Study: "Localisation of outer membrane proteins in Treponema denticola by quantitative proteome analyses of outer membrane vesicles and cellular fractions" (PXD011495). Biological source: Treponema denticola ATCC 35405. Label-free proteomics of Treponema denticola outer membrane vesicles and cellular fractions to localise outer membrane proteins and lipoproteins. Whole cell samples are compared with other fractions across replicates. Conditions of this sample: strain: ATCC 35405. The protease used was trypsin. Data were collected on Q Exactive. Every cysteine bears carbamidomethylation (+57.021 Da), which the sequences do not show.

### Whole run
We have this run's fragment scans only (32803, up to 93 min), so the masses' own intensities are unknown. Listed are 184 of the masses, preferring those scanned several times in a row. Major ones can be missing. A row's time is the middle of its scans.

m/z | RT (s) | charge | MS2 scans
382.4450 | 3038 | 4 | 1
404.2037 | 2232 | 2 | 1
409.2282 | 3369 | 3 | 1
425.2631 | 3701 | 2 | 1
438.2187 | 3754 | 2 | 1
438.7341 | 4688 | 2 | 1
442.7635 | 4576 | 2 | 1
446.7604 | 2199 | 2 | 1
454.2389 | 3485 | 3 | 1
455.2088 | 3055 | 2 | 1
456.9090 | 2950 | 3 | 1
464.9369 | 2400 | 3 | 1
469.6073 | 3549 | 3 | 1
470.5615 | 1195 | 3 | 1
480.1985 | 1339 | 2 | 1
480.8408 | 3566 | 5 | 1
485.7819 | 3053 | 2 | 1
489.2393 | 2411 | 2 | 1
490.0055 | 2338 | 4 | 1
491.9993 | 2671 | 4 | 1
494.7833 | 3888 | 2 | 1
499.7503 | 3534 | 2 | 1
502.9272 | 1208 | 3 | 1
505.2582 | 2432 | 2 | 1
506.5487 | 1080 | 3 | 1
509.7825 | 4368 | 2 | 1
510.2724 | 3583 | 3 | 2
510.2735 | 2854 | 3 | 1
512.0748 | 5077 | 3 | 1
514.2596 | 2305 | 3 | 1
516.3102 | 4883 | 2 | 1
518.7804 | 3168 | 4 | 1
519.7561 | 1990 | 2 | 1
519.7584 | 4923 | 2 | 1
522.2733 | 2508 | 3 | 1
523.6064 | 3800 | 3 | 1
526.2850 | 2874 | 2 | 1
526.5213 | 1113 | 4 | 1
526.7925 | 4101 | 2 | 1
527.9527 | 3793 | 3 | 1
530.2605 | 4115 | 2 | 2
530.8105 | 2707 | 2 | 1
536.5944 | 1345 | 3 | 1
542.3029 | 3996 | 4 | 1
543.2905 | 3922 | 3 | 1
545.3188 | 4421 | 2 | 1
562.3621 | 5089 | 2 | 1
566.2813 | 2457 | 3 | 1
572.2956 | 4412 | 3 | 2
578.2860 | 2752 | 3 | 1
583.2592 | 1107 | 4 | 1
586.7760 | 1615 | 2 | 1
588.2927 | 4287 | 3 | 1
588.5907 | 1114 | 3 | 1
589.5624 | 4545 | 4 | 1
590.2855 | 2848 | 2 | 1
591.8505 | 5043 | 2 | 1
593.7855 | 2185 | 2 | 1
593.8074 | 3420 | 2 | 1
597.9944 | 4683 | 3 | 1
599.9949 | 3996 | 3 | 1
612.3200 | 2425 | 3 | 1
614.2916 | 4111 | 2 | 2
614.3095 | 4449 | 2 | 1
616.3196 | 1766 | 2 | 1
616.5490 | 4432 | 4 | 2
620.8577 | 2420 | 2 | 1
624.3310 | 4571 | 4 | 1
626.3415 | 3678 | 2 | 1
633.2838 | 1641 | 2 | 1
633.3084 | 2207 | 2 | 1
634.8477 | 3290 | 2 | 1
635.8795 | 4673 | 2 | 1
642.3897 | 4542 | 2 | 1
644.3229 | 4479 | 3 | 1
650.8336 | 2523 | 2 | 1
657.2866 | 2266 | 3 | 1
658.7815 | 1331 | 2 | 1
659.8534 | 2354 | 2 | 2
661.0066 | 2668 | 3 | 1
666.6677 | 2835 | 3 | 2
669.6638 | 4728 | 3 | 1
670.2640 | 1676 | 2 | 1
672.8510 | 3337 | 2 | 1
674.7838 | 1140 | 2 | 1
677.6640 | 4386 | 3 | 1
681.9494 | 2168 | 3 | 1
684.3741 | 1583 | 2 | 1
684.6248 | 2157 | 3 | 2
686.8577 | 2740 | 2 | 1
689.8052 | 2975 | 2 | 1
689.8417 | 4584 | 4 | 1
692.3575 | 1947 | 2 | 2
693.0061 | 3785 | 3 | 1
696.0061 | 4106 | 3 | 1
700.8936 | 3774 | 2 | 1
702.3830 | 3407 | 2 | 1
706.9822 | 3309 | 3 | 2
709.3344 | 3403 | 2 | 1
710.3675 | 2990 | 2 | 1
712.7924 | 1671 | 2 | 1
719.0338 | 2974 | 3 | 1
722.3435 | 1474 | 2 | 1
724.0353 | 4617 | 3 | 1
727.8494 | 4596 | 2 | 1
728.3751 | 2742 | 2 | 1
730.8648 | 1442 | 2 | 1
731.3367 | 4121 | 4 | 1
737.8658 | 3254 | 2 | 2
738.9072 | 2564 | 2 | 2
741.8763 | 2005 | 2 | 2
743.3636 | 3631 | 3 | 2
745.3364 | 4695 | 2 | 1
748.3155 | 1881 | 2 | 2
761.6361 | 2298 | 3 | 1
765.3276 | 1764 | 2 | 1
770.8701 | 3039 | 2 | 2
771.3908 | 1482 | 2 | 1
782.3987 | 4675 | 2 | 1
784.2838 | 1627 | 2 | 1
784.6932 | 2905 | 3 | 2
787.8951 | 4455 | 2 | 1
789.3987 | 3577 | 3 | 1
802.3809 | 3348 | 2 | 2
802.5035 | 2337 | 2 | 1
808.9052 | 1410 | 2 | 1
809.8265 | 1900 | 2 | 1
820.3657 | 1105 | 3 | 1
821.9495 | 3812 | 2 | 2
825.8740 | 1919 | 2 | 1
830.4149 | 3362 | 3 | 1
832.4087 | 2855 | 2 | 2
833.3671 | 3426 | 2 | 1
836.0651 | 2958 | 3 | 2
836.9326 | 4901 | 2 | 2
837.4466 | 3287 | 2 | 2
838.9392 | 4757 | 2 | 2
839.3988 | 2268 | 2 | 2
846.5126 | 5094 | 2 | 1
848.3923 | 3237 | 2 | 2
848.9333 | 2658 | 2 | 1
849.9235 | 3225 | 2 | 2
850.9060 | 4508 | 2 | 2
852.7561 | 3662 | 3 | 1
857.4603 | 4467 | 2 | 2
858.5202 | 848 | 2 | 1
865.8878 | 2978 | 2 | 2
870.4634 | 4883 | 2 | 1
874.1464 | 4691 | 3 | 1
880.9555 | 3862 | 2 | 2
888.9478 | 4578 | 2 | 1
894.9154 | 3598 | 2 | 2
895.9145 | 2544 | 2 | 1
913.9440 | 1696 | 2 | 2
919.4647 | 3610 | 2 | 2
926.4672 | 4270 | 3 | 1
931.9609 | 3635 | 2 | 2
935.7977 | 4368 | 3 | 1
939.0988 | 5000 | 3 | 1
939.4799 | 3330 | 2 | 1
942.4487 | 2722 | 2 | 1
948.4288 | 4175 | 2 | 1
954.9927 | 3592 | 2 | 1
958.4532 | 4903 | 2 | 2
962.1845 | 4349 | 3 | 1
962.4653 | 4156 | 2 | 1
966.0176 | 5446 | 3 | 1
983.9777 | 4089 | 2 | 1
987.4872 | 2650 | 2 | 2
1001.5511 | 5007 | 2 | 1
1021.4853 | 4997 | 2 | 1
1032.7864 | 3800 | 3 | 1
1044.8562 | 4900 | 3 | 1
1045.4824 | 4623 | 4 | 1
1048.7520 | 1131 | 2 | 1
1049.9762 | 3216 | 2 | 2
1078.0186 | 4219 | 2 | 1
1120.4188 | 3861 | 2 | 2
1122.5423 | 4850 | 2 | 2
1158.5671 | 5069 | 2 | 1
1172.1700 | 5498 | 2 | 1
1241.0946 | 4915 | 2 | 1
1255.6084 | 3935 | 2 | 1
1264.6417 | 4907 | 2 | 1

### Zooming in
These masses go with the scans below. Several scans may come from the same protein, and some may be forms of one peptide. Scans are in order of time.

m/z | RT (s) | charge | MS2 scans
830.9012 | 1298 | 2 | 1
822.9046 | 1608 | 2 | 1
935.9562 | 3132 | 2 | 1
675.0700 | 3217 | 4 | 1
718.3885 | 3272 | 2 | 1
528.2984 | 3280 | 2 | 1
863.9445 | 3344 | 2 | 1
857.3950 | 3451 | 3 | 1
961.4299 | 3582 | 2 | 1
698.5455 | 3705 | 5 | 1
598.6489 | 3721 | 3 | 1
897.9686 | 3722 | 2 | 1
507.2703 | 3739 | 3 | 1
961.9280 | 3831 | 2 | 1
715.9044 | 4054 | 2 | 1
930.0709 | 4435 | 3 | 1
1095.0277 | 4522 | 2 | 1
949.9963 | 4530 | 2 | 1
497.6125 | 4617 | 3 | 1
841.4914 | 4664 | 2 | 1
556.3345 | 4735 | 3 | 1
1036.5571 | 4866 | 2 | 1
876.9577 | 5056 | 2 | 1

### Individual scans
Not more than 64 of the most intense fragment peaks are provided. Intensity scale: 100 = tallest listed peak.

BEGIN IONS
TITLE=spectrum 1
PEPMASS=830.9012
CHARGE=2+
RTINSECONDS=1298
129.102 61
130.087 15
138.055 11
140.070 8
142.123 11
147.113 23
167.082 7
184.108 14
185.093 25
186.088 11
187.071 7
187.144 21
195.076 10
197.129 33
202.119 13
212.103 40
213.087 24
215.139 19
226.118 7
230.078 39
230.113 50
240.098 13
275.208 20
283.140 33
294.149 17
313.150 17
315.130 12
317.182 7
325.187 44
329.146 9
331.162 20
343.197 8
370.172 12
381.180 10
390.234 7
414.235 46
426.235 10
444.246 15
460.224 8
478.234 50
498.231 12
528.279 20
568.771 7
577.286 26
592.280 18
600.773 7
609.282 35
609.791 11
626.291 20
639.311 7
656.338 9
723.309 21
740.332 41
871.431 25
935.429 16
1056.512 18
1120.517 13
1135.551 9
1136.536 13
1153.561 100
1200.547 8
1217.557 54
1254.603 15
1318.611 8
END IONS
What it could be:
#1 LTQTPGQSQQNPSM[Oxidation]K [99%]
From: Membrane protein insertase YidC (yidC, Q73JM1)
Marked peaks: 129.102 is y1-H2O; 130.087 is y1-NH3; 147.113 is y1; 187.144 is a2; 197.129 is b2-H2O; 215.139 is b2; 283.140 is int PGQ; 294.149 is y2; 313.150 is int TQT-H2O; 317.182 is y3-CH4SO; 325.187 is b3-H2O; 331.162 is int TQT; 343.197 is b3; 370.172 is int PGQS; 381.180 is y3; 414.235 is y4-CH4SO; 426.235 is b4-H2O; 444.246 is b4; 460.224 is y4-H2O; 478.234 is y4; 498.231 is int PGQSQ; 528.279 is y5-CH4SO; 577.286 is y11-CH4SO 2+; 592.280 is y5; 600.773 is y11-NH3 2+; 609.282 is y11 2+; 626.291 is int PGQSQQ; 656.338 is y6-CH4SO; 871.431 is y8-CH4SO; 935.429 is y8; 1056.512 is y10-CH4SO; 1120.517 is y10; 1153.561 is y11-CH4SO; 1200.547 is y11-NH3; 1217.557 is y11; 1254.603 is y12-CH4SO; 1318.611 is y12

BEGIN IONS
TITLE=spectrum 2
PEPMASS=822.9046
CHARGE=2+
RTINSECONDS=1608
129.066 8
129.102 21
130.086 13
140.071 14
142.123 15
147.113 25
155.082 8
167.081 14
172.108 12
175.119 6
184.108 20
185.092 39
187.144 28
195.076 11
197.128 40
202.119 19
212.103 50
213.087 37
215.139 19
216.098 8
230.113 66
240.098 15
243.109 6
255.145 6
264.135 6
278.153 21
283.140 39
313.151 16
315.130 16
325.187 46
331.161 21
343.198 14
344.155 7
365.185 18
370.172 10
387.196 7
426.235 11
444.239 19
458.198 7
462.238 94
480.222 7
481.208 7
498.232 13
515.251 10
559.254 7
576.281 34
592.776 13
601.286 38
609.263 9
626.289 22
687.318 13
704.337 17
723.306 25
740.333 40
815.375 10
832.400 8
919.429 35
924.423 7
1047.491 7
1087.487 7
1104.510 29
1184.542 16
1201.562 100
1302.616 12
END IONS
Against scan 1, the neutral mass is about 15.99 Da lighter. Shared peaks include scan 1's b2, b3 and y1. Moved by the same mass: that scan's y2 to 278.153, y3 to 365.185, y4 to 462.238, y5 to 576.281, y8 to 919.429.
What it could be:
#1 LTQTPGQSQQNPSMK [99%]
From: Membrane protein insertase YidC (yidC, Q73JM1)
Marked peaks: 129.102 is y1-H2O; 130.086 is y1-NH3; 147.113 is y1; 155.082 is int PG; 167.081 is int PS-H2O; 184.108 is int NP-CO; 185.092 is int PS; 187.144 is a2; 197.128 is b2-H2O; 202.119 is int TQ-CO; 212.103 is int NP; 215.139 is b2; 216.098 is int QS; 230.113 is int TQ; 243.109 is int QN; 278.153 is y2; 283.140 is int PGQ; 313.151 is int TQT-H2O; 325.187 is b3-H2O; 331.161 is int TQT; 343.198 is b3; 344.155 is int QSQ; 365.185 is y3; 370.172 is int PGQS; 426.235 is b4-H2O; 458.198 is int SQQN; 462.238 is y4; 498.232 is int PGQSQ; 559.254 is y5-NH3; 576.281 is y5; 592.776 is y11-NH3 2+; 601.286 is y11 2+; 626.289 is int PGQSQQ; 687.318 is y6-NH3; 704.337 is y6; 815.375 is y7-NH3; 832.400 is y7; 919.429 is y8; 1047.491 is y9; 1087.487 is y10-NH3; 1104.510 is y10; 1184.542 is y11-NH3; 1201.562 is y11; 1302.616 is y12

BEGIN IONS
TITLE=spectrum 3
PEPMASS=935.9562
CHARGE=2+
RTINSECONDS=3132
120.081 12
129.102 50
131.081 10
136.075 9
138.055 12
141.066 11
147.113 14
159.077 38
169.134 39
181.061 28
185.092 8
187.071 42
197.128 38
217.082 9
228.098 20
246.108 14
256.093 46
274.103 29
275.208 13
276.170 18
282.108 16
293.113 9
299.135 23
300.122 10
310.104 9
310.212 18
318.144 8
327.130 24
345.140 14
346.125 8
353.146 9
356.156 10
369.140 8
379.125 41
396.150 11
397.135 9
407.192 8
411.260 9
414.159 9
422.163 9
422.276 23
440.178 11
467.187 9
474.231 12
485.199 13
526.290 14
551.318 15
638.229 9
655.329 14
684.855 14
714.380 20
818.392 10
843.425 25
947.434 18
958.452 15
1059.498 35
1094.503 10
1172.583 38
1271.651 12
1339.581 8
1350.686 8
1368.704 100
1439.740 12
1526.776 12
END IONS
What it could be:
#1 GESASAPVLTDEYEFKK [99%]
From: Sulfatase-modifying factor enzyme-like domain-containing protein (TDE_2714, Q73J62)
Marked peaks: 120.081 is immonium F; 129.102 is y1-H2O; 136.075 is immonium Y; 147.113 is y1; 159.077 is a2; 169.134 is int PV-CO; 187.071 is b2; 197.128 is int PV; 217.082 is int ES; 246.108 is a3; 256.093 is b3-H2O; 274.103 is b3; 275.208 is y2; 276.170 is int FK; 293.113 is int EY; 310.212 is int PVL; 327.130 is b4-H2O; 345.140 is b4; 346.125 is int TDE; 411.260 is int PVLT; 414.159 is b5-H2O; 422.276 is y3; 440.178 is int YEF; 485.199 is b6-H2O; 526.290 is int PVLTD; 551.318 is y4; 655.329 is int PVLTDE; 684.855 is y11 2+; 714.380 is y5; 843.425 is y6; 958.452 is y7; 1059.498 is y8; 1172.583 is y9; 1271.651 is y10; 1350.686 is y11-H2O; 1368.704 is y11; 1439.740 is y12; 1526.776 is y13

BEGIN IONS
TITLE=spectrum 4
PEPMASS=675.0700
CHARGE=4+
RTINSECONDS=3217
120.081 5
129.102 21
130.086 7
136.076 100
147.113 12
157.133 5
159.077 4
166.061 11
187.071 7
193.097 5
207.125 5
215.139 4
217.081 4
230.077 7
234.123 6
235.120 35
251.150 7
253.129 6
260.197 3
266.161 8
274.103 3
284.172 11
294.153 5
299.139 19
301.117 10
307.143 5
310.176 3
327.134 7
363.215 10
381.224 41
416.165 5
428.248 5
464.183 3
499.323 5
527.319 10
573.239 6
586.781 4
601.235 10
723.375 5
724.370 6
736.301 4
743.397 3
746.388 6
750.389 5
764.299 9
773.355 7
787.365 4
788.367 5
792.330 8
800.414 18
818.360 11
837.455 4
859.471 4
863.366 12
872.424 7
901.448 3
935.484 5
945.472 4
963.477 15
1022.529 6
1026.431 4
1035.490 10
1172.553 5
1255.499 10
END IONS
What it could be:
#1 KIDAVTDGYVGGDAYHYVYNDPHK [99%]
From: Sulfatase-modifying factor enzyme-like domain-containing protein (TDE_2714, Q73J62)
Marked peaks: 129.102 is y1-H2O; 130.086 is y1-NH3; 136.076 is immonium Y; 147.113 is y1; 159.077 is int DA-CO; 187.071 is int DA; 207.125 is int PH-CO; 217.081 is int TD; 230.077 is int ND; 235.120 is int PH; 266.161 is y2-H2O; 274.103 is int TDG; 284.172 is y2; 363.215 is y3-H2O; 381.224 is y3; 428.248 is b4; 499.323 is a5; 527.319 is b5; 586.781 is y9 2+; 743.397 is b7; 773.355 is y6; 800.414 is b8; 818.360 is y14 2+; 872.424 is y7; 935.484 is a9; 945.472 is b9-H2O; 963.477 is b9; 1035.490 is y8; 1172.553 is y9

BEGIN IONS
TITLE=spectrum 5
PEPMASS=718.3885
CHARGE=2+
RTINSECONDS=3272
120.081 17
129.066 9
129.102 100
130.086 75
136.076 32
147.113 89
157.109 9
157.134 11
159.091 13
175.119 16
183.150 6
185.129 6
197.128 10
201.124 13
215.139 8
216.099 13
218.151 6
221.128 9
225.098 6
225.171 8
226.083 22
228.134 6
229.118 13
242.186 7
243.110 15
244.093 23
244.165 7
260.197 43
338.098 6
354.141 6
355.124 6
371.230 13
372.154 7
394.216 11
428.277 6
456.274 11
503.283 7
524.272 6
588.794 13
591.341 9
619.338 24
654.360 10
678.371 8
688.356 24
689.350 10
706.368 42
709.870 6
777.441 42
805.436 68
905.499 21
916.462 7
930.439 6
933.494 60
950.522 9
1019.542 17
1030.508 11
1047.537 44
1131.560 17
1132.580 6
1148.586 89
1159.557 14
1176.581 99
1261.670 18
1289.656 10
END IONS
What it could be:
#1 RLWYSVQNEIK [99%]
From: Sulfatase-modifying factor enzyme-like domain-containing protein (TDE_2714, Q73J62)
Marked peaks: 129.102 is y1-H2O; 130.086 is y1-NH3; 136.076 is immonium Y; 147.113 is y1; 159.091 is immonium W; 216.099 is int NE-CO; 226.083 is int NE-H2O; 228.134 is int VQ; 242.186 is y2-H2O; 243.110 is int QN; 244.093 is int NE; 260.197 is y2; 354.141 is int QNE-H2O; 371.230 is y3-H2O; 372.154 is int QNE; 394.216 is b6-H2O 2+; 428.277 is a3; 456.274 is b3; 503.283 is y4; 524.272 is b8 2+; 588.794 is b9 2+; 591.341 is a4; 619.338 is b4; 678.371 is a5; 688.356 is b5-H2O; 706.368 is b5; 709.870 is p-NH3 2+; 777.441 is a6; 805.436 is b6; 905.499 is a7; 916.462 is b7-NH3; 933.494 is b7; 1019.542 is a8; 1030.508 is b8-NH3; 1047.537 is b8; 1148.586 is a9; 1159.557 is b9-NH3; 1176.581 is b9; 1261.670 is y10-H2O; 1289.656 is b10

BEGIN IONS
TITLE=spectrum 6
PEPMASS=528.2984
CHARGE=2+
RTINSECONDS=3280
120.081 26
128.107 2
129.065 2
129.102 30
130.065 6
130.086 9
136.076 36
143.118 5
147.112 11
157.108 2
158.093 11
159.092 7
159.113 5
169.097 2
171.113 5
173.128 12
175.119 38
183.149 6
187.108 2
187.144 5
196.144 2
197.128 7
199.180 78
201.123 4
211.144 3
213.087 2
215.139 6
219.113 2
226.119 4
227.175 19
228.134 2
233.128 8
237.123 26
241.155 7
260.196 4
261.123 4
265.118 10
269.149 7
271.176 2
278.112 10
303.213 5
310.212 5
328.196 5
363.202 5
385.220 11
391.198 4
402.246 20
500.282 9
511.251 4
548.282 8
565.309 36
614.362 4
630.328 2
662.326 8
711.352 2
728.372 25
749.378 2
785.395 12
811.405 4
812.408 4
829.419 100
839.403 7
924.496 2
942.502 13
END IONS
What it could be:
#1 IITYYGGLR [99%]
From: Sulfatase-modifying factor enzyme-like domain-containing protein (TDE_2714, Q73J62)
Marked peaks: 136.076 is immonium Y; 143.118 is int GL-CO; 157.108 is y1-H2O; 158.093 is y1-NH3; 171.113 is int GL; 175.119 is y1; 187.144 is int IT-CO; 197.128 is int IT-H2O; 199.180 is a2; 215.139 is int IT; 227.175 is b2; 228.134 is int GGL; 237.123 is int TY-CO; 265.118 is int TY; 271.176 is y2-NH3; 278.112 is int YGG; 310.212 is b3-H2O; 328.196 is y3-NH3; 385.220 is y4-NH3; 391.198 is int YGGL; 402.246 is y4; 548.282 is y5-NH3; 565.309 is y5; 711.352 is y6-NH3; 728.372 is y6; 811.405 is y7-H2O; 812.408 is y7-H2O isotope; 829.419 is y7; 924.496 is y8-H2O; 942.502 is y8

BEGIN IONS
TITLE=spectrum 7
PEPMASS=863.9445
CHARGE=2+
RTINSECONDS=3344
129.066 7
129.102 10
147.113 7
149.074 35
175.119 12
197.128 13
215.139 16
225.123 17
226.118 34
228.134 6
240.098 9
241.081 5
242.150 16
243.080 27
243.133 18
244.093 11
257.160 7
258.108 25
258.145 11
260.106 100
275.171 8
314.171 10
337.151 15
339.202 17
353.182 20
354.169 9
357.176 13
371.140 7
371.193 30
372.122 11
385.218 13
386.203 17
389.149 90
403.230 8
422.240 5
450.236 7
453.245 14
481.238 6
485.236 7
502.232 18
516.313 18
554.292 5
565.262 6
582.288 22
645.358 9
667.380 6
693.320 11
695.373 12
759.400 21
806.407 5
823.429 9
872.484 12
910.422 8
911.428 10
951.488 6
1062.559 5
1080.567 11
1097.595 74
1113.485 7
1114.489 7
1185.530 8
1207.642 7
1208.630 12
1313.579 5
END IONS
What it could be:
#1 MQELQPQINELQQK [99%]
From: Membrane protein insertase YidC (yidC, Q73JM1)
Marked peaks: 129.102 is y1-H2O; 147.113 is y1; 215.139 is int EL-CO; 225.123 is int EL-H2O; 226.118 is int QP; 228.134 is int IN; 240.098 is int QE-H2O; 242.150 is int LQ; 243.080 is b2-NH3; 243.133 is int EL; 244.093 is int NE; 257.160 is y2-H2O; 258.108 is int QE; 258.145 is y2-NH3; 260.106 is b2; 275.171 is y2; 339.202 is int LQP; 353.182 is int QEL-H2O; 357.176 is int INE; 371.140 is b3-H2O; 371.193 is int QEL; 372.122 is b3-NH3; 385.218 is y3-H2O; 386.203 is y3-NH3; 389.149 is b3; 403.230 is y3; 453.245 is int PQIN; 485.236 is int QINE; 502.232 is b4; 516.313 is y4; 582.288 is int PQINE; 645.358 is y5; 695.373 is int PQINEL; 759.400 is y6; 872.484 is y7; 1080.567 is y9-NH3; 1097.595 is y9; 1207.642 is y10-H2O; 1208.630 is y10-NH3

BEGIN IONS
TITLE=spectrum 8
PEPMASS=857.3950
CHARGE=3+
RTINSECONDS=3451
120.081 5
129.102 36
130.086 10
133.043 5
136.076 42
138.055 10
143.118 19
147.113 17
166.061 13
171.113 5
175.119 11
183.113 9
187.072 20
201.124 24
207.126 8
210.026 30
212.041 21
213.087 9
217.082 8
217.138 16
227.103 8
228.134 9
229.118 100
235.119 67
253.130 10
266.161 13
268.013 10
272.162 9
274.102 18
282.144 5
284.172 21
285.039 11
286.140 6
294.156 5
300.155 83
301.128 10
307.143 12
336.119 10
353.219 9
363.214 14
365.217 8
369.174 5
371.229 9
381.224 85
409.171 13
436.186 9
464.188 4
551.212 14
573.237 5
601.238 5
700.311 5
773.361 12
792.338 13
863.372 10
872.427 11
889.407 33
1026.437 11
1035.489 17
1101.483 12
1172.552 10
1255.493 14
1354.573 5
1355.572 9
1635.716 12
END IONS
What it could be:
#1 IDAVTDGYVGGDAYHYVYNDPHK picked at isotope +1 [90%]
From: Sulfatase-modifying factor enzyme-like domain-containing protein (TDE_2714, Q73J62)
Marked peaks: 129.102 is y1-H2O; 130.086 is y1-NH3; 136.076 is immonium Y; 143.118 is int AV-CO; 147.113 is y1; 171.113 is int AV; 187.072 is int DA; 201.124 is a2; 207.126 is int PH-CO; 213.087 is int DP; 217.082 is int TD; 229.118 is b2; 235.119 is int PH; 266.161 is y2-H2O; 272.162 is a3; 274.102 is int TDG; 282.144 is b3-H2O; 284.172 is y2; 286.140 is int DAV; 300.155 is b3; 301.128 is int YH; 336.119 is int DGY; 363.214 is y3-H2O; 381.224 is y3; 464.188 is int NDPH; 773.361 is y6; 872.427 is y7; 1035.489 is y8; 1172.552 is y9; 1635.716 is y14

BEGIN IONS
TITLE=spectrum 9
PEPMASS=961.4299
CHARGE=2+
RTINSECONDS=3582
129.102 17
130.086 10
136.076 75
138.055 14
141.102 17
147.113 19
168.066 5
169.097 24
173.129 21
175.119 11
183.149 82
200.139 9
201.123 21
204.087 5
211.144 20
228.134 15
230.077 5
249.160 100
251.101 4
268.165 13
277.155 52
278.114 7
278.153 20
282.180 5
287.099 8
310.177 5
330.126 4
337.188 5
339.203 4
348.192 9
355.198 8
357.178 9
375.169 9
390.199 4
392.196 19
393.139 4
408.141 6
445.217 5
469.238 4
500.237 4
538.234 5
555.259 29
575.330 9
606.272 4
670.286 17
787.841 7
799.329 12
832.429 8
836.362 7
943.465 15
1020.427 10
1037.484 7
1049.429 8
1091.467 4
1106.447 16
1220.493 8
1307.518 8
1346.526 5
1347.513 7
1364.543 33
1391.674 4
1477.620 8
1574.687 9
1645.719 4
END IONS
What it could be:
#1 YIAPIGSNGSYEDYNMK [90%]
From: Sulfatase-modifying factor enzyme-like domain-containing protein (TDE_2714, Q73J62)
Marked peaks: 129.102 is y1-H2O; 130.086 is y1-NH3; 136.076 is immonium Y; 141.102 is int AP-CO; 147.113 is y1; 169.097 is int AP; 183.149 is int PI-CO; 211.144 is int PI; 249.160 is a2; 251.101 is int SY; 268.165 is int PIG; 277.155 is b2; 278.114 is int YN; 278.153 is y2; 282.180 is int IAP; 339.203 is int APIG; 348.192 is b3; 355.198 is int PIGS; 375.169 is y3-NH3; 392.196 is y3; 393.139 is int DYN; 408.141 is int YED; 469.238 is int PIGSN; 538.234 is y4-NH3; 555.259 is y4; 670.286 is y5; 787.841 is y14 2+; 799.329 is y6; 1049.429 is y8; 1106.447 is y9; 1220.493 is y10; 1307.518 is y11; 1346.526 is y12-H2O; 1347.513 is y12-NH3; 1364.543 is y12; 1477.620 is y13; 1574.687 is y14; 1645.719 is y15

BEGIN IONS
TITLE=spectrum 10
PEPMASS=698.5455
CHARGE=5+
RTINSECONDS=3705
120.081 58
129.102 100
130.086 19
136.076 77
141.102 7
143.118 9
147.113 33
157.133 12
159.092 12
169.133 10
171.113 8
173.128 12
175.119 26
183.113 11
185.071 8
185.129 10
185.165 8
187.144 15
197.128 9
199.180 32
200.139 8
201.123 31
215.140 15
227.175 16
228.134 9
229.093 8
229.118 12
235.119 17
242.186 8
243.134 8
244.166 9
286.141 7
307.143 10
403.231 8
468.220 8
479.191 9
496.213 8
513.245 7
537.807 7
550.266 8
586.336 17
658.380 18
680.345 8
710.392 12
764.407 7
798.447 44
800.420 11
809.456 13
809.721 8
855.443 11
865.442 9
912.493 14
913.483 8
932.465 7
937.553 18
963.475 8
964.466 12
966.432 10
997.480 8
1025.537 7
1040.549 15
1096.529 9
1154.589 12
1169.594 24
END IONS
What it could be:
#1 KIDAVTDGYVGGDAYHYVYNDPHKVSLTAYR picked at isotope +1 [90%]
From: Sulfatase-modifying factor enzyme-like domain-containing protein (TDE_2714, Q73J62)
Marked peaks: 136.076 is immonium Y; 175.119 is y1; 242.186 is b2; 286.141 is int DAV; 537.807 is y9 2+; 586.336 is y10 2+; 710.392 is y6; 800.420 is b8; 809.456 is y7; 913.483 is y15 2+; 937.553 is y8; 963.475 is b9

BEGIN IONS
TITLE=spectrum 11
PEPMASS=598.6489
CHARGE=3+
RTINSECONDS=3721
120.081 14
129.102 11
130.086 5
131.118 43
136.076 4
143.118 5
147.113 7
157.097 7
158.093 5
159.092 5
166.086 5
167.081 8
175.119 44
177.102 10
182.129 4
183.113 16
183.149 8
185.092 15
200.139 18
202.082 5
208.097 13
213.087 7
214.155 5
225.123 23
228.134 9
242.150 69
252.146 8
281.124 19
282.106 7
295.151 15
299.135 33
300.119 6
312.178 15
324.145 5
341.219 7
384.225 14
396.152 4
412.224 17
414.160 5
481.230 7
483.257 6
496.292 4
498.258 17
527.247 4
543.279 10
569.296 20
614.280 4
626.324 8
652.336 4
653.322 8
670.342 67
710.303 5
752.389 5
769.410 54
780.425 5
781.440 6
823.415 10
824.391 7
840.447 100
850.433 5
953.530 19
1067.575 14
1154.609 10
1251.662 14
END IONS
What it could be:
#1 IQVSDPSNIAVTAWHR [99%]
From: Sulfatase-modifying factor enzyme-like domain-containing protein (TDE_2714, Q73J62)
Marked peaks: 157.097 is int PS-CO; 158.093 is y1-NH3; 159.092 is immonium W; 167.081 is int PS-H2O; 175.119 is y1; 185.092 is int PS; 200.139 is int QV-CO; 202.082 is int SN; 213.087 is int DP; 214.155 is a2; 225.123 is b2-NH3; 228.134 is int QV; 242.150 is b2; 281.124 is int PSN-H2O; 282.106 is int SDP-H2O; 295.151 is y2-NH3; 299.135 is int PSN; 300.119 is int SDP; 312.178 is y2; 324.145 is int WH; 341.219 is b3; 414.160 is int DPSN; 481.230 is y3-NH3; 483.257 is int PSNIA; 498.258 is y3; 543.279 is b5; 569.296 is y4; 652.336 is y5-H2O; 653.322 is y5-NH3; 670.342 is y5; 752.389 is y6-NH3; 769.410 is y6; 823.415 is y7-NH3; 840.447 is y7; 953.530 is y8; 1067.575 is y9; 1154.609 is y10; 1251.662 is y11

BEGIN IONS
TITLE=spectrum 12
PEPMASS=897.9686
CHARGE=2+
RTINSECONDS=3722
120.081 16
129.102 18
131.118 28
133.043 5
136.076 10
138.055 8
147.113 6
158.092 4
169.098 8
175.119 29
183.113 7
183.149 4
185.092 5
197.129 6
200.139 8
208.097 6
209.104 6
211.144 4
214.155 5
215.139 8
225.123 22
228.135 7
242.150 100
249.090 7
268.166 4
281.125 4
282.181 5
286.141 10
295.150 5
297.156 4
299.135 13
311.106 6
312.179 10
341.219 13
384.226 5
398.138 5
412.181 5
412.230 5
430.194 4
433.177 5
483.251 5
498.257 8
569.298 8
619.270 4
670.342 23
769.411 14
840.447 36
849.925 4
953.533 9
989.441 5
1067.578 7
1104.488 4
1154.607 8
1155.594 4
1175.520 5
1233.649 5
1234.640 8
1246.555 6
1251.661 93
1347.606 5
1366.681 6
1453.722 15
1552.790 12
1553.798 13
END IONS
What it could be:
#1 IQVSDPSNIAVTAWHR picked at isotope +1 [99%]
From: Sulfatase-modifying factor enzyme-like domain-containing protein (TDE_2714, Q73J62)
Marked peaks: 158.092 is y1-NH3; 175.119 is y1; 185.092 is int PS; 200.139 is int QV-CO; 214.155 is a2; 225.123 is b2-NH3; 228.135 is int QV; 242.150 is b2; 281.125 is int PSN-H2O; 295.150 is y2-NH3; 299.135 is int PSN; 312.179 is y2; 341.219 is b3; 430.194 is int QVSD; 498.257 is y3; 569.298 is y4; 670.342 is y5; 769.411 is y6; 840.447 is y7; 953.533 is y8; 1067.578 is y9; 1154.607 is y10; 1233.649 is y11-H2O; 1234.640 is y11-NH3; 1251.661 is y11; 1366.681 is y12; 1453.722 is y13; 1552.790 is y14; 1553.798 is y14 isotope

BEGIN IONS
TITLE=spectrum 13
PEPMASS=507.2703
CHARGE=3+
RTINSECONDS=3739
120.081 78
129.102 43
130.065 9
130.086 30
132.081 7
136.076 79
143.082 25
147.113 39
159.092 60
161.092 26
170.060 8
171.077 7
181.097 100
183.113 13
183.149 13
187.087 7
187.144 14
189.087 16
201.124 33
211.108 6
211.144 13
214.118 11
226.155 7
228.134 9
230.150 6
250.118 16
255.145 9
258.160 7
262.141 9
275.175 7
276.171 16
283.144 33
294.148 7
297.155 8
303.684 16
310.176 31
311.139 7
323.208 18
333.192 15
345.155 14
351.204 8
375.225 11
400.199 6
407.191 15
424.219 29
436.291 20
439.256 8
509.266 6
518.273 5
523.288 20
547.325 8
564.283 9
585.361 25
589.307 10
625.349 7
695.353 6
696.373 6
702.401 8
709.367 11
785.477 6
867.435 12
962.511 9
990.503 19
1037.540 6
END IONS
What it could be: no reliable match

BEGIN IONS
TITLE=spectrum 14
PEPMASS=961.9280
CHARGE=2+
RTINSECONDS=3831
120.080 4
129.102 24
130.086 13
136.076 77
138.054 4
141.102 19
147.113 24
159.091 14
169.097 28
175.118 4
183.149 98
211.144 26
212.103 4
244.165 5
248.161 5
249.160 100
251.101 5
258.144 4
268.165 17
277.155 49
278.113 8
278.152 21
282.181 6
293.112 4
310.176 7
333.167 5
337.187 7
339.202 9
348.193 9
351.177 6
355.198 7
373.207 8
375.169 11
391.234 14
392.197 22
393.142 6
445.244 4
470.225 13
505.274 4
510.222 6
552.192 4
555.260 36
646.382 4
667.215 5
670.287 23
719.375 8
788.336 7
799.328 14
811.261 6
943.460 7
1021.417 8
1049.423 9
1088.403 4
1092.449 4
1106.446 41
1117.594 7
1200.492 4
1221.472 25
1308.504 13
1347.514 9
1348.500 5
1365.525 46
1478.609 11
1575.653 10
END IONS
Relative to scan 9, this peptide measures about 1.00 Da heavier. Shared peaks include scan 9's y1, y2, y3, y4, y5, y6, y8 and y9. Moved by the same mass: scan 9's y10 to 1221.472, y11 to 1308.504, y12 to 1365.525, y13 to 1478.609, y14 to 1575.653.
What it could be:
#1 YIAPIGSN[Deamidated]GSYEDYNMK [99%]
From: Sulfatase-modifying factor enzyme-like domain-containing protein (TDE_2714, Q73J62)
Marked peaks: 129.102 is y1-H2O; 130.086 is y1-NH3; 136.076 is immonium Y; 141.102 is int AP-CO; 147.113 is y1; 169.097 is int AP; 183.149 is int PI-CO; 211.144 is int PI; 249.160 is a2; 251.101 is int SY; 258.144 is int IGS; 268.165 is int PIG; 277.155 is b2; 278.113 is int YN; 278.152 is y2; 282.181 is int IAP; 293.112 is int YE; 339.202 is int APIG; 348.193 is b3; 355.198 is int PIGS; 375.169 is y3-NH3; 392.197 is y3; 393.142 is int DYN; 445.244 is b4; 470.225 is int PIGSN[Deamidated]; 555.260 is y4; 670.287 is y5; 788.336 is y14 2+; 799.328 is y6; 943.460 is b10-H2O; 1049.423 is y8; 1106.446 is y9; 1221.472 is y10; 1308.504 is y11; 1347.514 is y12-H2O; 1348.500 is y12-NH3; 1365.525 is y12; 1478.609 is y13; 1575.653 is y14

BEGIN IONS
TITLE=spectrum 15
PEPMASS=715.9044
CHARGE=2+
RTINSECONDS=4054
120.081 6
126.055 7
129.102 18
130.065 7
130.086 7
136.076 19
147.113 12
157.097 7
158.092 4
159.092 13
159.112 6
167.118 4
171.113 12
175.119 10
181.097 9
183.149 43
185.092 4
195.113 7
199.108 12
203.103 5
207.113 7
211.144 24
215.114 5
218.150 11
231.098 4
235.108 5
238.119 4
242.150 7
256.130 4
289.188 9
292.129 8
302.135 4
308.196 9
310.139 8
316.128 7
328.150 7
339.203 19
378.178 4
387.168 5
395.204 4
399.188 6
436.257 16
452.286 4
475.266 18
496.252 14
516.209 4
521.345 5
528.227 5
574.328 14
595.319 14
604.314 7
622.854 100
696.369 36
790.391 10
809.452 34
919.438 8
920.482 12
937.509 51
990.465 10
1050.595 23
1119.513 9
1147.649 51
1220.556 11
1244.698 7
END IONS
What it could be:
#1 VSPPIQLTVTYGR [99%]
From: Sulfatase-modifying factor enzyme-like domain-containing protein (TDE_2714, Q73J62)
Marked peaks: 136.076 is immonium Y; 157.097 is int SP-CO; 158.092 is y1-NH3; 159.112 is a2; 167.118 is int PP-CO; 175.119 is y1; 185.092 is int SP; 195.113 is int PP; 215.114 is y2-NH3; 242.150 is int IQ; 308.196 is int PPI; 339.203 is int PIQ; 378.178 is y3-NH3; 395.204 is y3; 436.257 is int PPIQ; 452.286 is int PIQL; 496.252 is y4; 574.328 is y10 2+; 595.319 is y5; 622.854 is y11 2+; 696.369 is y6; 809.452 is y7; 920.482 is y8-NH3; 937.509 is y8; 1050.595 is y9; 1147.649 is y10; 1244.698 is y11
Likely co-fragmented peptide: LPTEAEWEWAAK/2 at m/z 715.85, with 147.113 is y1; 211.144 is b2; 218.150 is y2; 289.188 is y3; 475.266 is y4; 790.391 is y6; 990.465 is y8; 1119.513 is y9; 1220.556 is y10

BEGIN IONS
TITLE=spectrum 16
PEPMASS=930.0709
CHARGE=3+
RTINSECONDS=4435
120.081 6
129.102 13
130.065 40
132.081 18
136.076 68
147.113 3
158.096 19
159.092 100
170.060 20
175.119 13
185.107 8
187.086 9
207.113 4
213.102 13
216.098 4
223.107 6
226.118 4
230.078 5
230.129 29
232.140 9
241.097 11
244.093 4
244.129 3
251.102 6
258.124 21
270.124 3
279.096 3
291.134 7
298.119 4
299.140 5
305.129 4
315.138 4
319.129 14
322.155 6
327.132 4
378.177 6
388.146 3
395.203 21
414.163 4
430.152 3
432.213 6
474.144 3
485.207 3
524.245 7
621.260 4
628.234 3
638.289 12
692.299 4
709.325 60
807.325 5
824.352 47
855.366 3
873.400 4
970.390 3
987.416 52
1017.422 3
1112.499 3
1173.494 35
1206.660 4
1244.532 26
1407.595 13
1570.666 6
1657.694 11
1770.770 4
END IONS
What it could be:
#1 WAGTNDEDKLSYYAWYDANEYGR picked at isotope +1 [99%]
From: Sulfatase-modifying factor enzyme-like domain-containing protein (TDE_2714, Q73J62)
Marked peaks: 136.076 is immonium Y; 159.092 is immonium W; 175.119 is y1; 216.098 is int TN; 223.107 is int SY-CO; 230.078 is int ND; 230.129 is a2; 232.140 is y2; 244.093 is int NE; 244.129 is int DK; 251.102 is int SY; 258.124 is b2; 279.096 is int YD; 299.140 is int YY-CO; 327.132 is int YY; 378.177 is y3-NH3; 388.146 is int GTND; 395.203 is y3; 414.163 is int SYY; 474.144 is int NDED; 485.207 is y8-H2O 2+; 524.245 is y4; 621.260 is y5-NH3; 628.234 is b6-NH3; 638.289 is y5; 692.299 is y6-NH3; 709.325 is y6; 807.325 is y7-NH3; 824.352 is y7; 970.390 is y8-NH3; 987.416 is y8; 1017.422 is b9; 1112.499 is b10-H2O; 1173.494 is y9; 1244.532 is y10; 1407.595 is y11; 1570.666 is y12; 1657.694 is y13; 1770.770 is y14

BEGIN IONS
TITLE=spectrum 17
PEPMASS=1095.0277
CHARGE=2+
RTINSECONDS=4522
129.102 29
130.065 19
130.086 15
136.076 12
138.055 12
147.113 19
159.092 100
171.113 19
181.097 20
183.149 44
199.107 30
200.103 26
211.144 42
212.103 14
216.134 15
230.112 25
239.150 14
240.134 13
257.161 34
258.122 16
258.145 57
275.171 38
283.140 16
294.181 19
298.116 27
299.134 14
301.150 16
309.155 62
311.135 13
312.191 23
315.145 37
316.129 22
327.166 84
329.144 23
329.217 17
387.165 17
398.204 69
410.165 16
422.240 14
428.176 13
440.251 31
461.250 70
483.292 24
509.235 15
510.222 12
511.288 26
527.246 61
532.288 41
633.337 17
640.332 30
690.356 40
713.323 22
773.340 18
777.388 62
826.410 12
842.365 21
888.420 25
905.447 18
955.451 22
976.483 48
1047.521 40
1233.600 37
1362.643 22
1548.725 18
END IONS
What it could be:
#1 LPTQAEWEWAAQSGTAWQK picked at isotope +1 [99%]
From: Sulfatase-modifying factor enzyme-like domain-containing protein (TDE_2714, Q73J62)
Marked peaks: 129.102 is y1-H2O; 130.086 is y1-NH3; 147.113 is y1; 159.092 is immonium W; 171.113 is int PT-CO; 181.097 is int PT-H2O; 183.149 is a2; 199.107 is int PT; 200.103 is int QA; 211.144 is b2; 212.103 is int TQ-H2O; 230.112 is int TQ; 257.161 is y2-H2O; 258.122 is int WA; 258.145 is y2-NH3; 275.171 is y2; 283.140 is int TQA-H2O; 294.181 is b3-H2O; 298.116 is int EW-H2O; 301.150 is int TQA; 309.155 is int PTQ-H2O; 311.135 is int QAE-H2O; 312.191 is b3; 315.145 is int WQ; 316.129 is int EW; 327.166 is int PTQ; 329.144 is int QAE; 387.165 is int AEW; 398.204 is int PTQA; 422.240 is b4-H2O; 440.251 is b4; 461.250 is y3; 483.292 is a5; 511.288 is b5; 527.246 is int PTQAE; 532.288 is y4; 633.337 is y5; 640.332 is b6; 690.356 is y6; 713.323 is int PTQAEW; 777.388 is y7; 826.410 is b7; 888.420 is y8-NH3; 905.447 is y8; 955.451 is b8; 976.483 is y9; 1047.521 is y10; 1233.600 is y11; 1362.643 is y12; 1548.725 is y13

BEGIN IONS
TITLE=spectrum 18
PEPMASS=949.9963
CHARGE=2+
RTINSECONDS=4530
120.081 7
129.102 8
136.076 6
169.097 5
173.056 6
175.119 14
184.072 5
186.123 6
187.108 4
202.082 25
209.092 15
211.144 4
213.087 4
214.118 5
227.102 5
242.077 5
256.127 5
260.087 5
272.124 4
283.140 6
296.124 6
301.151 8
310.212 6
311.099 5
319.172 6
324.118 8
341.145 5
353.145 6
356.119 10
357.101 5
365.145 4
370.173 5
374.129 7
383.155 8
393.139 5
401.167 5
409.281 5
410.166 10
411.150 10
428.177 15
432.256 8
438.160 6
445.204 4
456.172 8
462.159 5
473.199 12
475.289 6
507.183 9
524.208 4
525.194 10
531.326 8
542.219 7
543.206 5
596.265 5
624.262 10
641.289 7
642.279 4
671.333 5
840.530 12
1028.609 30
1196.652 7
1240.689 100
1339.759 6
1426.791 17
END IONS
What it could be:
#1 GDSNVSVPDSTPLVVLSGR [99%]
From: Sulfatase-modifying factor enzyme-like domain-containing protein (TDE_2714, Q73J62)
Marked peaks: 169.097 is int VS-H2O; 173.056 is b2; 175.119 is y1; 184.072 is int SN-H2O; 186.123 is int NV-CO; 187.108 is int VS; 202.082 is int SN; 211.144 is int PL; 213.087 is int PD; 214.118 is int NV; 242.077 is b3-H2O; 260.087 is b3; 283.140 is int SNV-H2O; 301.151 is int SNV; 310.212 is int PLV; 319.172 is y3; 356.119 is b4-H2O; 357.101 is b4-NH3; 374.129 is b4; 401.167 is int PDST; 409.281 is int PLVV; 432.256 is y4; 445.204 is a5; 456.172 is b5-NH3; 473.199 is b5; 531.326 is y5; 542.219 is b6-H2O; 543.206 is b6-NH3; 641.289 is b7-H2O; 642.279 is b7-NH3; 840.530 is y8; 1028.609 is y10; 1240.689 is y12; 1339.759 is y13; 1426.791 is y14

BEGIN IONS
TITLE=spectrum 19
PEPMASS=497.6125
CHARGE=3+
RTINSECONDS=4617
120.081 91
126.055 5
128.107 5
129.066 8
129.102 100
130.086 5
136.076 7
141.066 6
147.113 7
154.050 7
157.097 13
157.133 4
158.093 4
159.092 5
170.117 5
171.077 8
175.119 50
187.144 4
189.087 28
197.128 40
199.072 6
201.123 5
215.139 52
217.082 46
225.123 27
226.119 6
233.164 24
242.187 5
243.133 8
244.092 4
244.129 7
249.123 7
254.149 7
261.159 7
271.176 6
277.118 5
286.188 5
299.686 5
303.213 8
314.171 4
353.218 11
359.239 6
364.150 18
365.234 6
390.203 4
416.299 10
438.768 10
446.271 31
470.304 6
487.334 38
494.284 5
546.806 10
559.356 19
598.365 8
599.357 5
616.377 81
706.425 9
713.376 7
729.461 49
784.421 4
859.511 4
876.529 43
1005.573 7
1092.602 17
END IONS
What it could be:
#1 ELGVSEFIEALKR [99%]
From: Membrane protein, putative (TDE_2704, Q73J72)
Marked peaks: 120.081 is immonium F; 129.102 is int GV-CO; 157.097 is int GV; 158.093 is y1-NH3; 175.119 is y1; 189.087 is int SE-CO; 199.072 is int SE-H2O; 215.139 is a2; 217.082 is int SE; 225.123 is b2-H2O; 226.119 is int GVS-H2O; 233.164 is int FI-CO; 242.187 is int LK; 243.133 is b2; 244.129 is int GVS; 249.123 is int EF-CO; 261.159 is int FI; 277.118 is int EF; 286.188 is y2-NH3; 299.686 is y5-H2O 2+; 303.213 is y2; 314.171 is int IEA; 364.150 is int SEF; 365.234 is y6 2+; 390.203 is int EFI; 416.299 is y3; 438.768 is y7 2+; 470.304 is y4-NH3; 487.334 is y4; 494.284 is y8-H2O 2+; 546.806 is y9 2+; 598.365 is y5-H2O; 616.377 is y5; 729.461 is y6; 876.529 is y7; 1005.573 is y8; 1092.602 is y9

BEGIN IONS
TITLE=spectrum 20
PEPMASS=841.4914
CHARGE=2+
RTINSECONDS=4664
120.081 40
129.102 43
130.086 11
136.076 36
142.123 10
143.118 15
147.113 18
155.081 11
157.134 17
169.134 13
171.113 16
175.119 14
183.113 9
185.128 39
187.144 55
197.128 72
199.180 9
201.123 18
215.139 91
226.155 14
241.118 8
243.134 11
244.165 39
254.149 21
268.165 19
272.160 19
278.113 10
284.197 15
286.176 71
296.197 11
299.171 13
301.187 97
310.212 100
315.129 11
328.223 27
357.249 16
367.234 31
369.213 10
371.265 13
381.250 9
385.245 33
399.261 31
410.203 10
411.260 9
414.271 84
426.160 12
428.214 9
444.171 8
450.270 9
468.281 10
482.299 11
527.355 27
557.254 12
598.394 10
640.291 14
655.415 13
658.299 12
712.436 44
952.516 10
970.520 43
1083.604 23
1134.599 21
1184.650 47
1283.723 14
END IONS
What it could be:
#1 ITLAVTLEEGGAILGPK [99%]
From: Sulfatase-modifying factor enzyme-like domain-containing protein (TDE_2714, Q73J62)
Marked peaks: 129.102 is y1-H2O; 130.086 is y1-NH3; 143.118 is int AV-CO; 147.113 is y1; 155.081 is int GP; 157.134 is int LA-CO; 171.113 is int AV; 183.113 is int VT-H2O; 185.128 is int LA; 187.144 is a2; 197.128 is b2-H2O; 201.123 is int VT; 215.139 is b2; 226.155 is y2-H2O; 243.134 is int LE; 244.165 is y2; 254.149 is int AVT-H2O; 268.165 is int LGP; 272.160 is int AVT; 284.197 is int LAV; 286.176 is int TLA; 299.171 is int GGAI; 301.187 is y3; 310.212 is b3-H2O; 315.129 is int EGGA; 328.223 is b3; 371.265 is a4; 381.250 is b4-H2O; 385.245 is int TLAV; 399.261 is b4; 414.271 is y4; 527.355 is y5; 598.394 is y6; 655.415 is y7; 712.436 is y8; 952.516 is y10-H2O; 970.520 is y10; 1083.604 is y11; 1184.650 is y12; 1283.723 is y13

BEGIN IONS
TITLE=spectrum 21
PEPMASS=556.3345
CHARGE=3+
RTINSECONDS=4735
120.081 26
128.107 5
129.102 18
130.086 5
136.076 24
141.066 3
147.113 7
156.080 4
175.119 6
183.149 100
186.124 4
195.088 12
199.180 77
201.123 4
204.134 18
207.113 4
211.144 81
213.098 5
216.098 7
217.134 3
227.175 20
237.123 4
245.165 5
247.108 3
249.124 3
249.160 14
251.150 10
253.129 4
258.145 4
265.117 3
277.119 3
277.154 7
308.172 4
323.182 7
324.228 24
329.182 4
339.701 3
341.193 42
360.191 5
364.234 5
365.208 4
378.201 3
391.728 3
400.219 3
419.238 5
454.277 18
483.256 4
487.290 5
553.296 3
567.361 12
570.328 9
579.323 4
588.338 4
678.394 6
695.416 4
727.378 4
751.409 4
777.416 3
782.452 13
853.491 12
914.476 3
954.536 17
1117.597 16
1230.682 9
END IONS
What it could be:
#1 LLPIIYTASQLLHGK [99%]
From: Membrane protein insertase YidC (yidC, Q73JM1)
Marked peaks: 129.102 is y1-H2O; 130.086 is y1-NH3; 136.076 is immonium Y; 147.113 is y1; 183.149 is int LP-CO; 186.124 is y2-H2O; 195.088 is int HG; 199.180 is a2; 204.134 is y2; 211.144 is int LP; 216.098 is int SQ; 227.175 is b2; 237.123 is int YT-CO; 247.108 is int YT-H2O; 249.160 is int IY-CO; 251.150 is int LH; 265.117 is int YT; 277.154 is int IY; 308.172 is int LHG; 323.182 is y3-H2O; 324.228 is b3; 329.182 is int SQL; 339.701 is y6-NH3 2+; 341.193 is y3; 360.191 is int IYT-H2O; 364.234 is int LLH; 378.201 is int IYT; 391.728 is y7 2+; 400.219 is int ASQL; 454.277 is y4; 487.290 is int PIIY; 567.361 is y5; 588.338 is int PIIYT; 678.394 is y6-NH3; 695.416 is y6; 782.452 is y7; 853.491 is y8; 954.536 is y9; 1117.597 is y10; 1230.682 is y11

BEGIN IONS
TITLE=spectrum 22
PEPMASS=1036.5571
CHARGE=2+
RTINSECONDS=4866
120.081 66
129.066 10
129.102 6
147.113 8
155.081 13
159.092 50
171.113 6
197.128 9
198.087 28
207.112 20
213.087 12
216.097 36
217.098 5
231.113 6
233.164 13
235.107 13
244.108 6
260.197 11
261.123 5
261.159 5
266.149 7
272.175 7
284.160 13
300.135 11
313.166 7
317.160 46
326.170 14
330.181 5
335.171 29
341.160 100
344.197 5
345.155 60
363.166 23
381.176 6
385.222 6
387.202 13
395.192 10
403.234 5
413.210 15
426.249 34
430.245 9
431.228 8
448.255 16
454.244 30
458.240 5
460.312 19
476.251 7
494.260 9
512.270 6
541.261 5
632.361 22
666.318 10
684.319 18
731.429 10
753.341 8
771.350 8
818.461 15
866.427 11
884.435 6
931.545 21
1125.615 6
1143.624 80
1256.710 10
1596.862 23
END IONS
What it could be:
#1 GASFIPGWIPDLSVGDSILK [99%]
From: Membrane protein insertase YidC (yidC, Q73JM1)
Marked peaks: 120.081 is immonium F; 129.066 is b2; 129.102 is y1-H2O; 147.113 is y1; 155.081 is int PG; 159.092 is immonium W; 198.087 is b3-H2O; 207.112 is int SF-CO; 213.087 is int PD; 216.097 is b3; 217.098 is int SF-H2O; 233.164 is int FI-CO; 235.107 is int SF; 244.108 is int GW; 260.197 is y2; 261.159 is int FI; 326.170 is int IPD; 335.171 is a4; 341.160 is int PGW; 345.155 is b4-H2O; 363.166 is b4; 448.255 is a5; 454.244 is int IPGW; 458.240 is b5-H2O; 460.312 is y4; 476.251 is b5; 512.270 is int PDLSV; 632.361 is y6; 731.429 is y7; 818.461 is y8; 931.545 is y9; 1125.615 is y11-H2O; 1143.624 is y11; 1256.710 is y12; 1596.862 is y15

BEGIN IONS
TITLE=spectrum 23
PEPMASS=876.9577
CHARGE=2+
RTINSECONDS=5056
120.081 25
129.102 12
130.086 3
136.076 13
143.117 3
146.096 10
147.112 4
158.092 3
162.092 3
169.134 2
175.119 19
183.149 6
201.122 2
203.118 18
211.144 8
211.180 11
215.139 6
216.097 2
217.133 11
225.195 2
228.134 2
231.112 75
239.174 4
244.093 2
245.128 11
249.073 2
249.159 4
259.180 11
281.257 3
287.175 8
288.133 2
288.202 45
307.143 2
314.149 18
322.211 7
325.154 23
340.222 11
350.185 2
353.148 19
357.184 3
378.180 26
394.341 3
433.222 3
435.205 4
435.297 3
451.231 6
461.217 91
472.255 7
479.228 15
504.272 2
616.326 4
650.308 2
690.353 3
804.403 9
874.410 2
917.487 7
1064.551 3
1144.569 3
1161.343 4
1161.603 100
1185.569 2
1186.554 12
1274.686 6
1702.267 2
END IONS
What it could be:
#1 [Delta:H(2)C(2)]-FGFTIPFLNWTDLR [90%]
From: Membrane protein insertase YidC (yidC, Q73JM1)
Marked peaks: 120.081 is immonium F; 146.096 is a1; 158.092 is y1-NH3; 175.119 is y1; 183.149 is int IP-CO; 203.118 is a2; 211.144 is int IP; 215.139 is int TI; 217.133 is int PF-CO; 228.134 is int LN; 231.112 is b2; 245.128 is int PF; 288.133 is int WT; 288.202 is y2; 350.185 is a3; 378.180 is b3; 451.231 is a4; 461.217 is b4-H2O; 472.255 is int PFLN; 479.228 is b4; 504.272 is y4; 690.353 is y5; 804.403 is y6; 917.487 is y7; 1064.551 is y8; 1144.569 is y9-NH3; 1161.603 is y9; 1274.686 is y10

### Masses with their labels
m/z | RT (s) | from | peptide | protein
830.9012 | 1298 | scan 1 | LTQTPGQSQQNPSM[Oxidation]K | yidC
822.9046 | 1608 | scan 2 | LTQTPGQSQQNPSMK | yidC
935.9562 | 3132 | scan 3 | GESASAPVLTDEYEFKK | Sulfatase-modifying factor enzyme-like domain-containing protein (Q73J62)
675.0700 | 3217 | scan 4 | KIDAVTDGYVGGDAYHYVYNDPHK | Sulfatase-modifying factor enzyme-like domain-containing protein (Q73J62)
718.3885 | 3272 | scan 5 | RLWYSVQNEIK | Sulfatase-modifying factor enzyme-like domain-containing protein (Q73J62)
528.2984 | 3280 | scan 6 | IITYYGGLR | Sulfatase-modifying factor enzyme-like domain-containing protein (Q73J62)
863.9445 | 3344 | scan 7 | MQELQPQINELQQK | yidC
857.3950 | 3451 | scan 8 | IDAVTDGYVGGDAYHYVYNDPHK picked at isotope +1 | Sulfatase-modifying factor enzyme-like domain-containing protein (Q73J62)
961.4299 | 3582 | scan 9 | YIAPIGSNGSYEDYNMK | Sulfatase-modifying factor enzyme-like domain-containing protein (Q73J62)
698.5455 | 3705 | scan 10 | KIDAVTDGYVGGDAYHYVYNDPHKVSLTAYR picked at isotope +1 | Sulfatase-modifying factor enzyme-like domain-containing protein (Q73J62)
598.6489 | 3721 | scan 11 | IQVSDPSNIAVTAWHR | Sulfatase-modifying factor enzyme-like domain-containing protein (Q73J62)
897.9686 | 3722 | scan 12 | IQVSDPSNIAVTAWHR picked at isotope +1 | Sulfatase-modifying factor enzyme-like domain-containing protein (Q73J62)
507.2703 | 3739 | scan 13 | unknown | -
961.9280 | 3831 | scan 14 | YIAPIGSN[Deamidated]GSYEDYNMK | Sulfatase-modifying factor enzyme-like domain-containing protein (Q73J62)
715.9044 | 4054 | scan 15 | VSPPIQLTVTYGR | Sulfatase-modifying factor enzyme-like domain-containing protein (Q73J62)
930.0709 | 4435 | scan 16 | WAGTNDEDKLSYYAWYDANEYGR picked at isotope +1 | Sulfatase-modifying factor enzyme-like domain-containing protein (Q73J62)
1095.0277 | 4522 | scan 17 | LPTQAEWEWAAQSGTAWQK picked at isotope +1 | Sulfatase-modifying factor enzyme-like domain-containing protein (Q73J62)
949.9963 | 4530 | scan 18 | GDSNVSVPDSTPLVVLSGR | Sulfatase-modifying factor enzyme-like domain-containing protein (Q73J62)
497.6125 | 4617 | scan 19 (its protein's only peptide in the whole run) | ELGVSEFIEALKR | Membrane protein, putative (Q73J72) (rests on one peptide)
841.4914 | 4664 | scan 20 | ITLAVTLEEGGAILGPK | Sulfatase-modifying factor enzyme-like domain-containing protein (Q73J62)
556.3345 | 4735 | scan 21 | LLPIIYTASQLLHGK | yidC
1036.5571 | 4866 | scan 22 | GASFIPGWIPDLSVGDSILK | yidC
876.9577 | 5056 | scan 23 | [Delta:H(2)C(2)]-FGFTIPFLNWTDLR | yidC

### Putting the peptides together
- Scans 1, 2, 7, 21, 22 and 23: 5 peptides of Membrane protein insertase YidC (yidC, Q73JM1). These scans cover residues 409-422 and 474-537 of its 582 residues.
- Scans 3, 4, 5, 6, 8, 9, 10, 11, 12, 14, 15, 16, 17, 18 and 20: 13 peptides of Sulfatase-modifying factor enzyme-like domain-containing protein (TDE_2714, Q73J62). These scans cover residues 51-67, 134-152, 165-197, 292-304, 321-331, 378-434 and 532-573 of its 663 residues.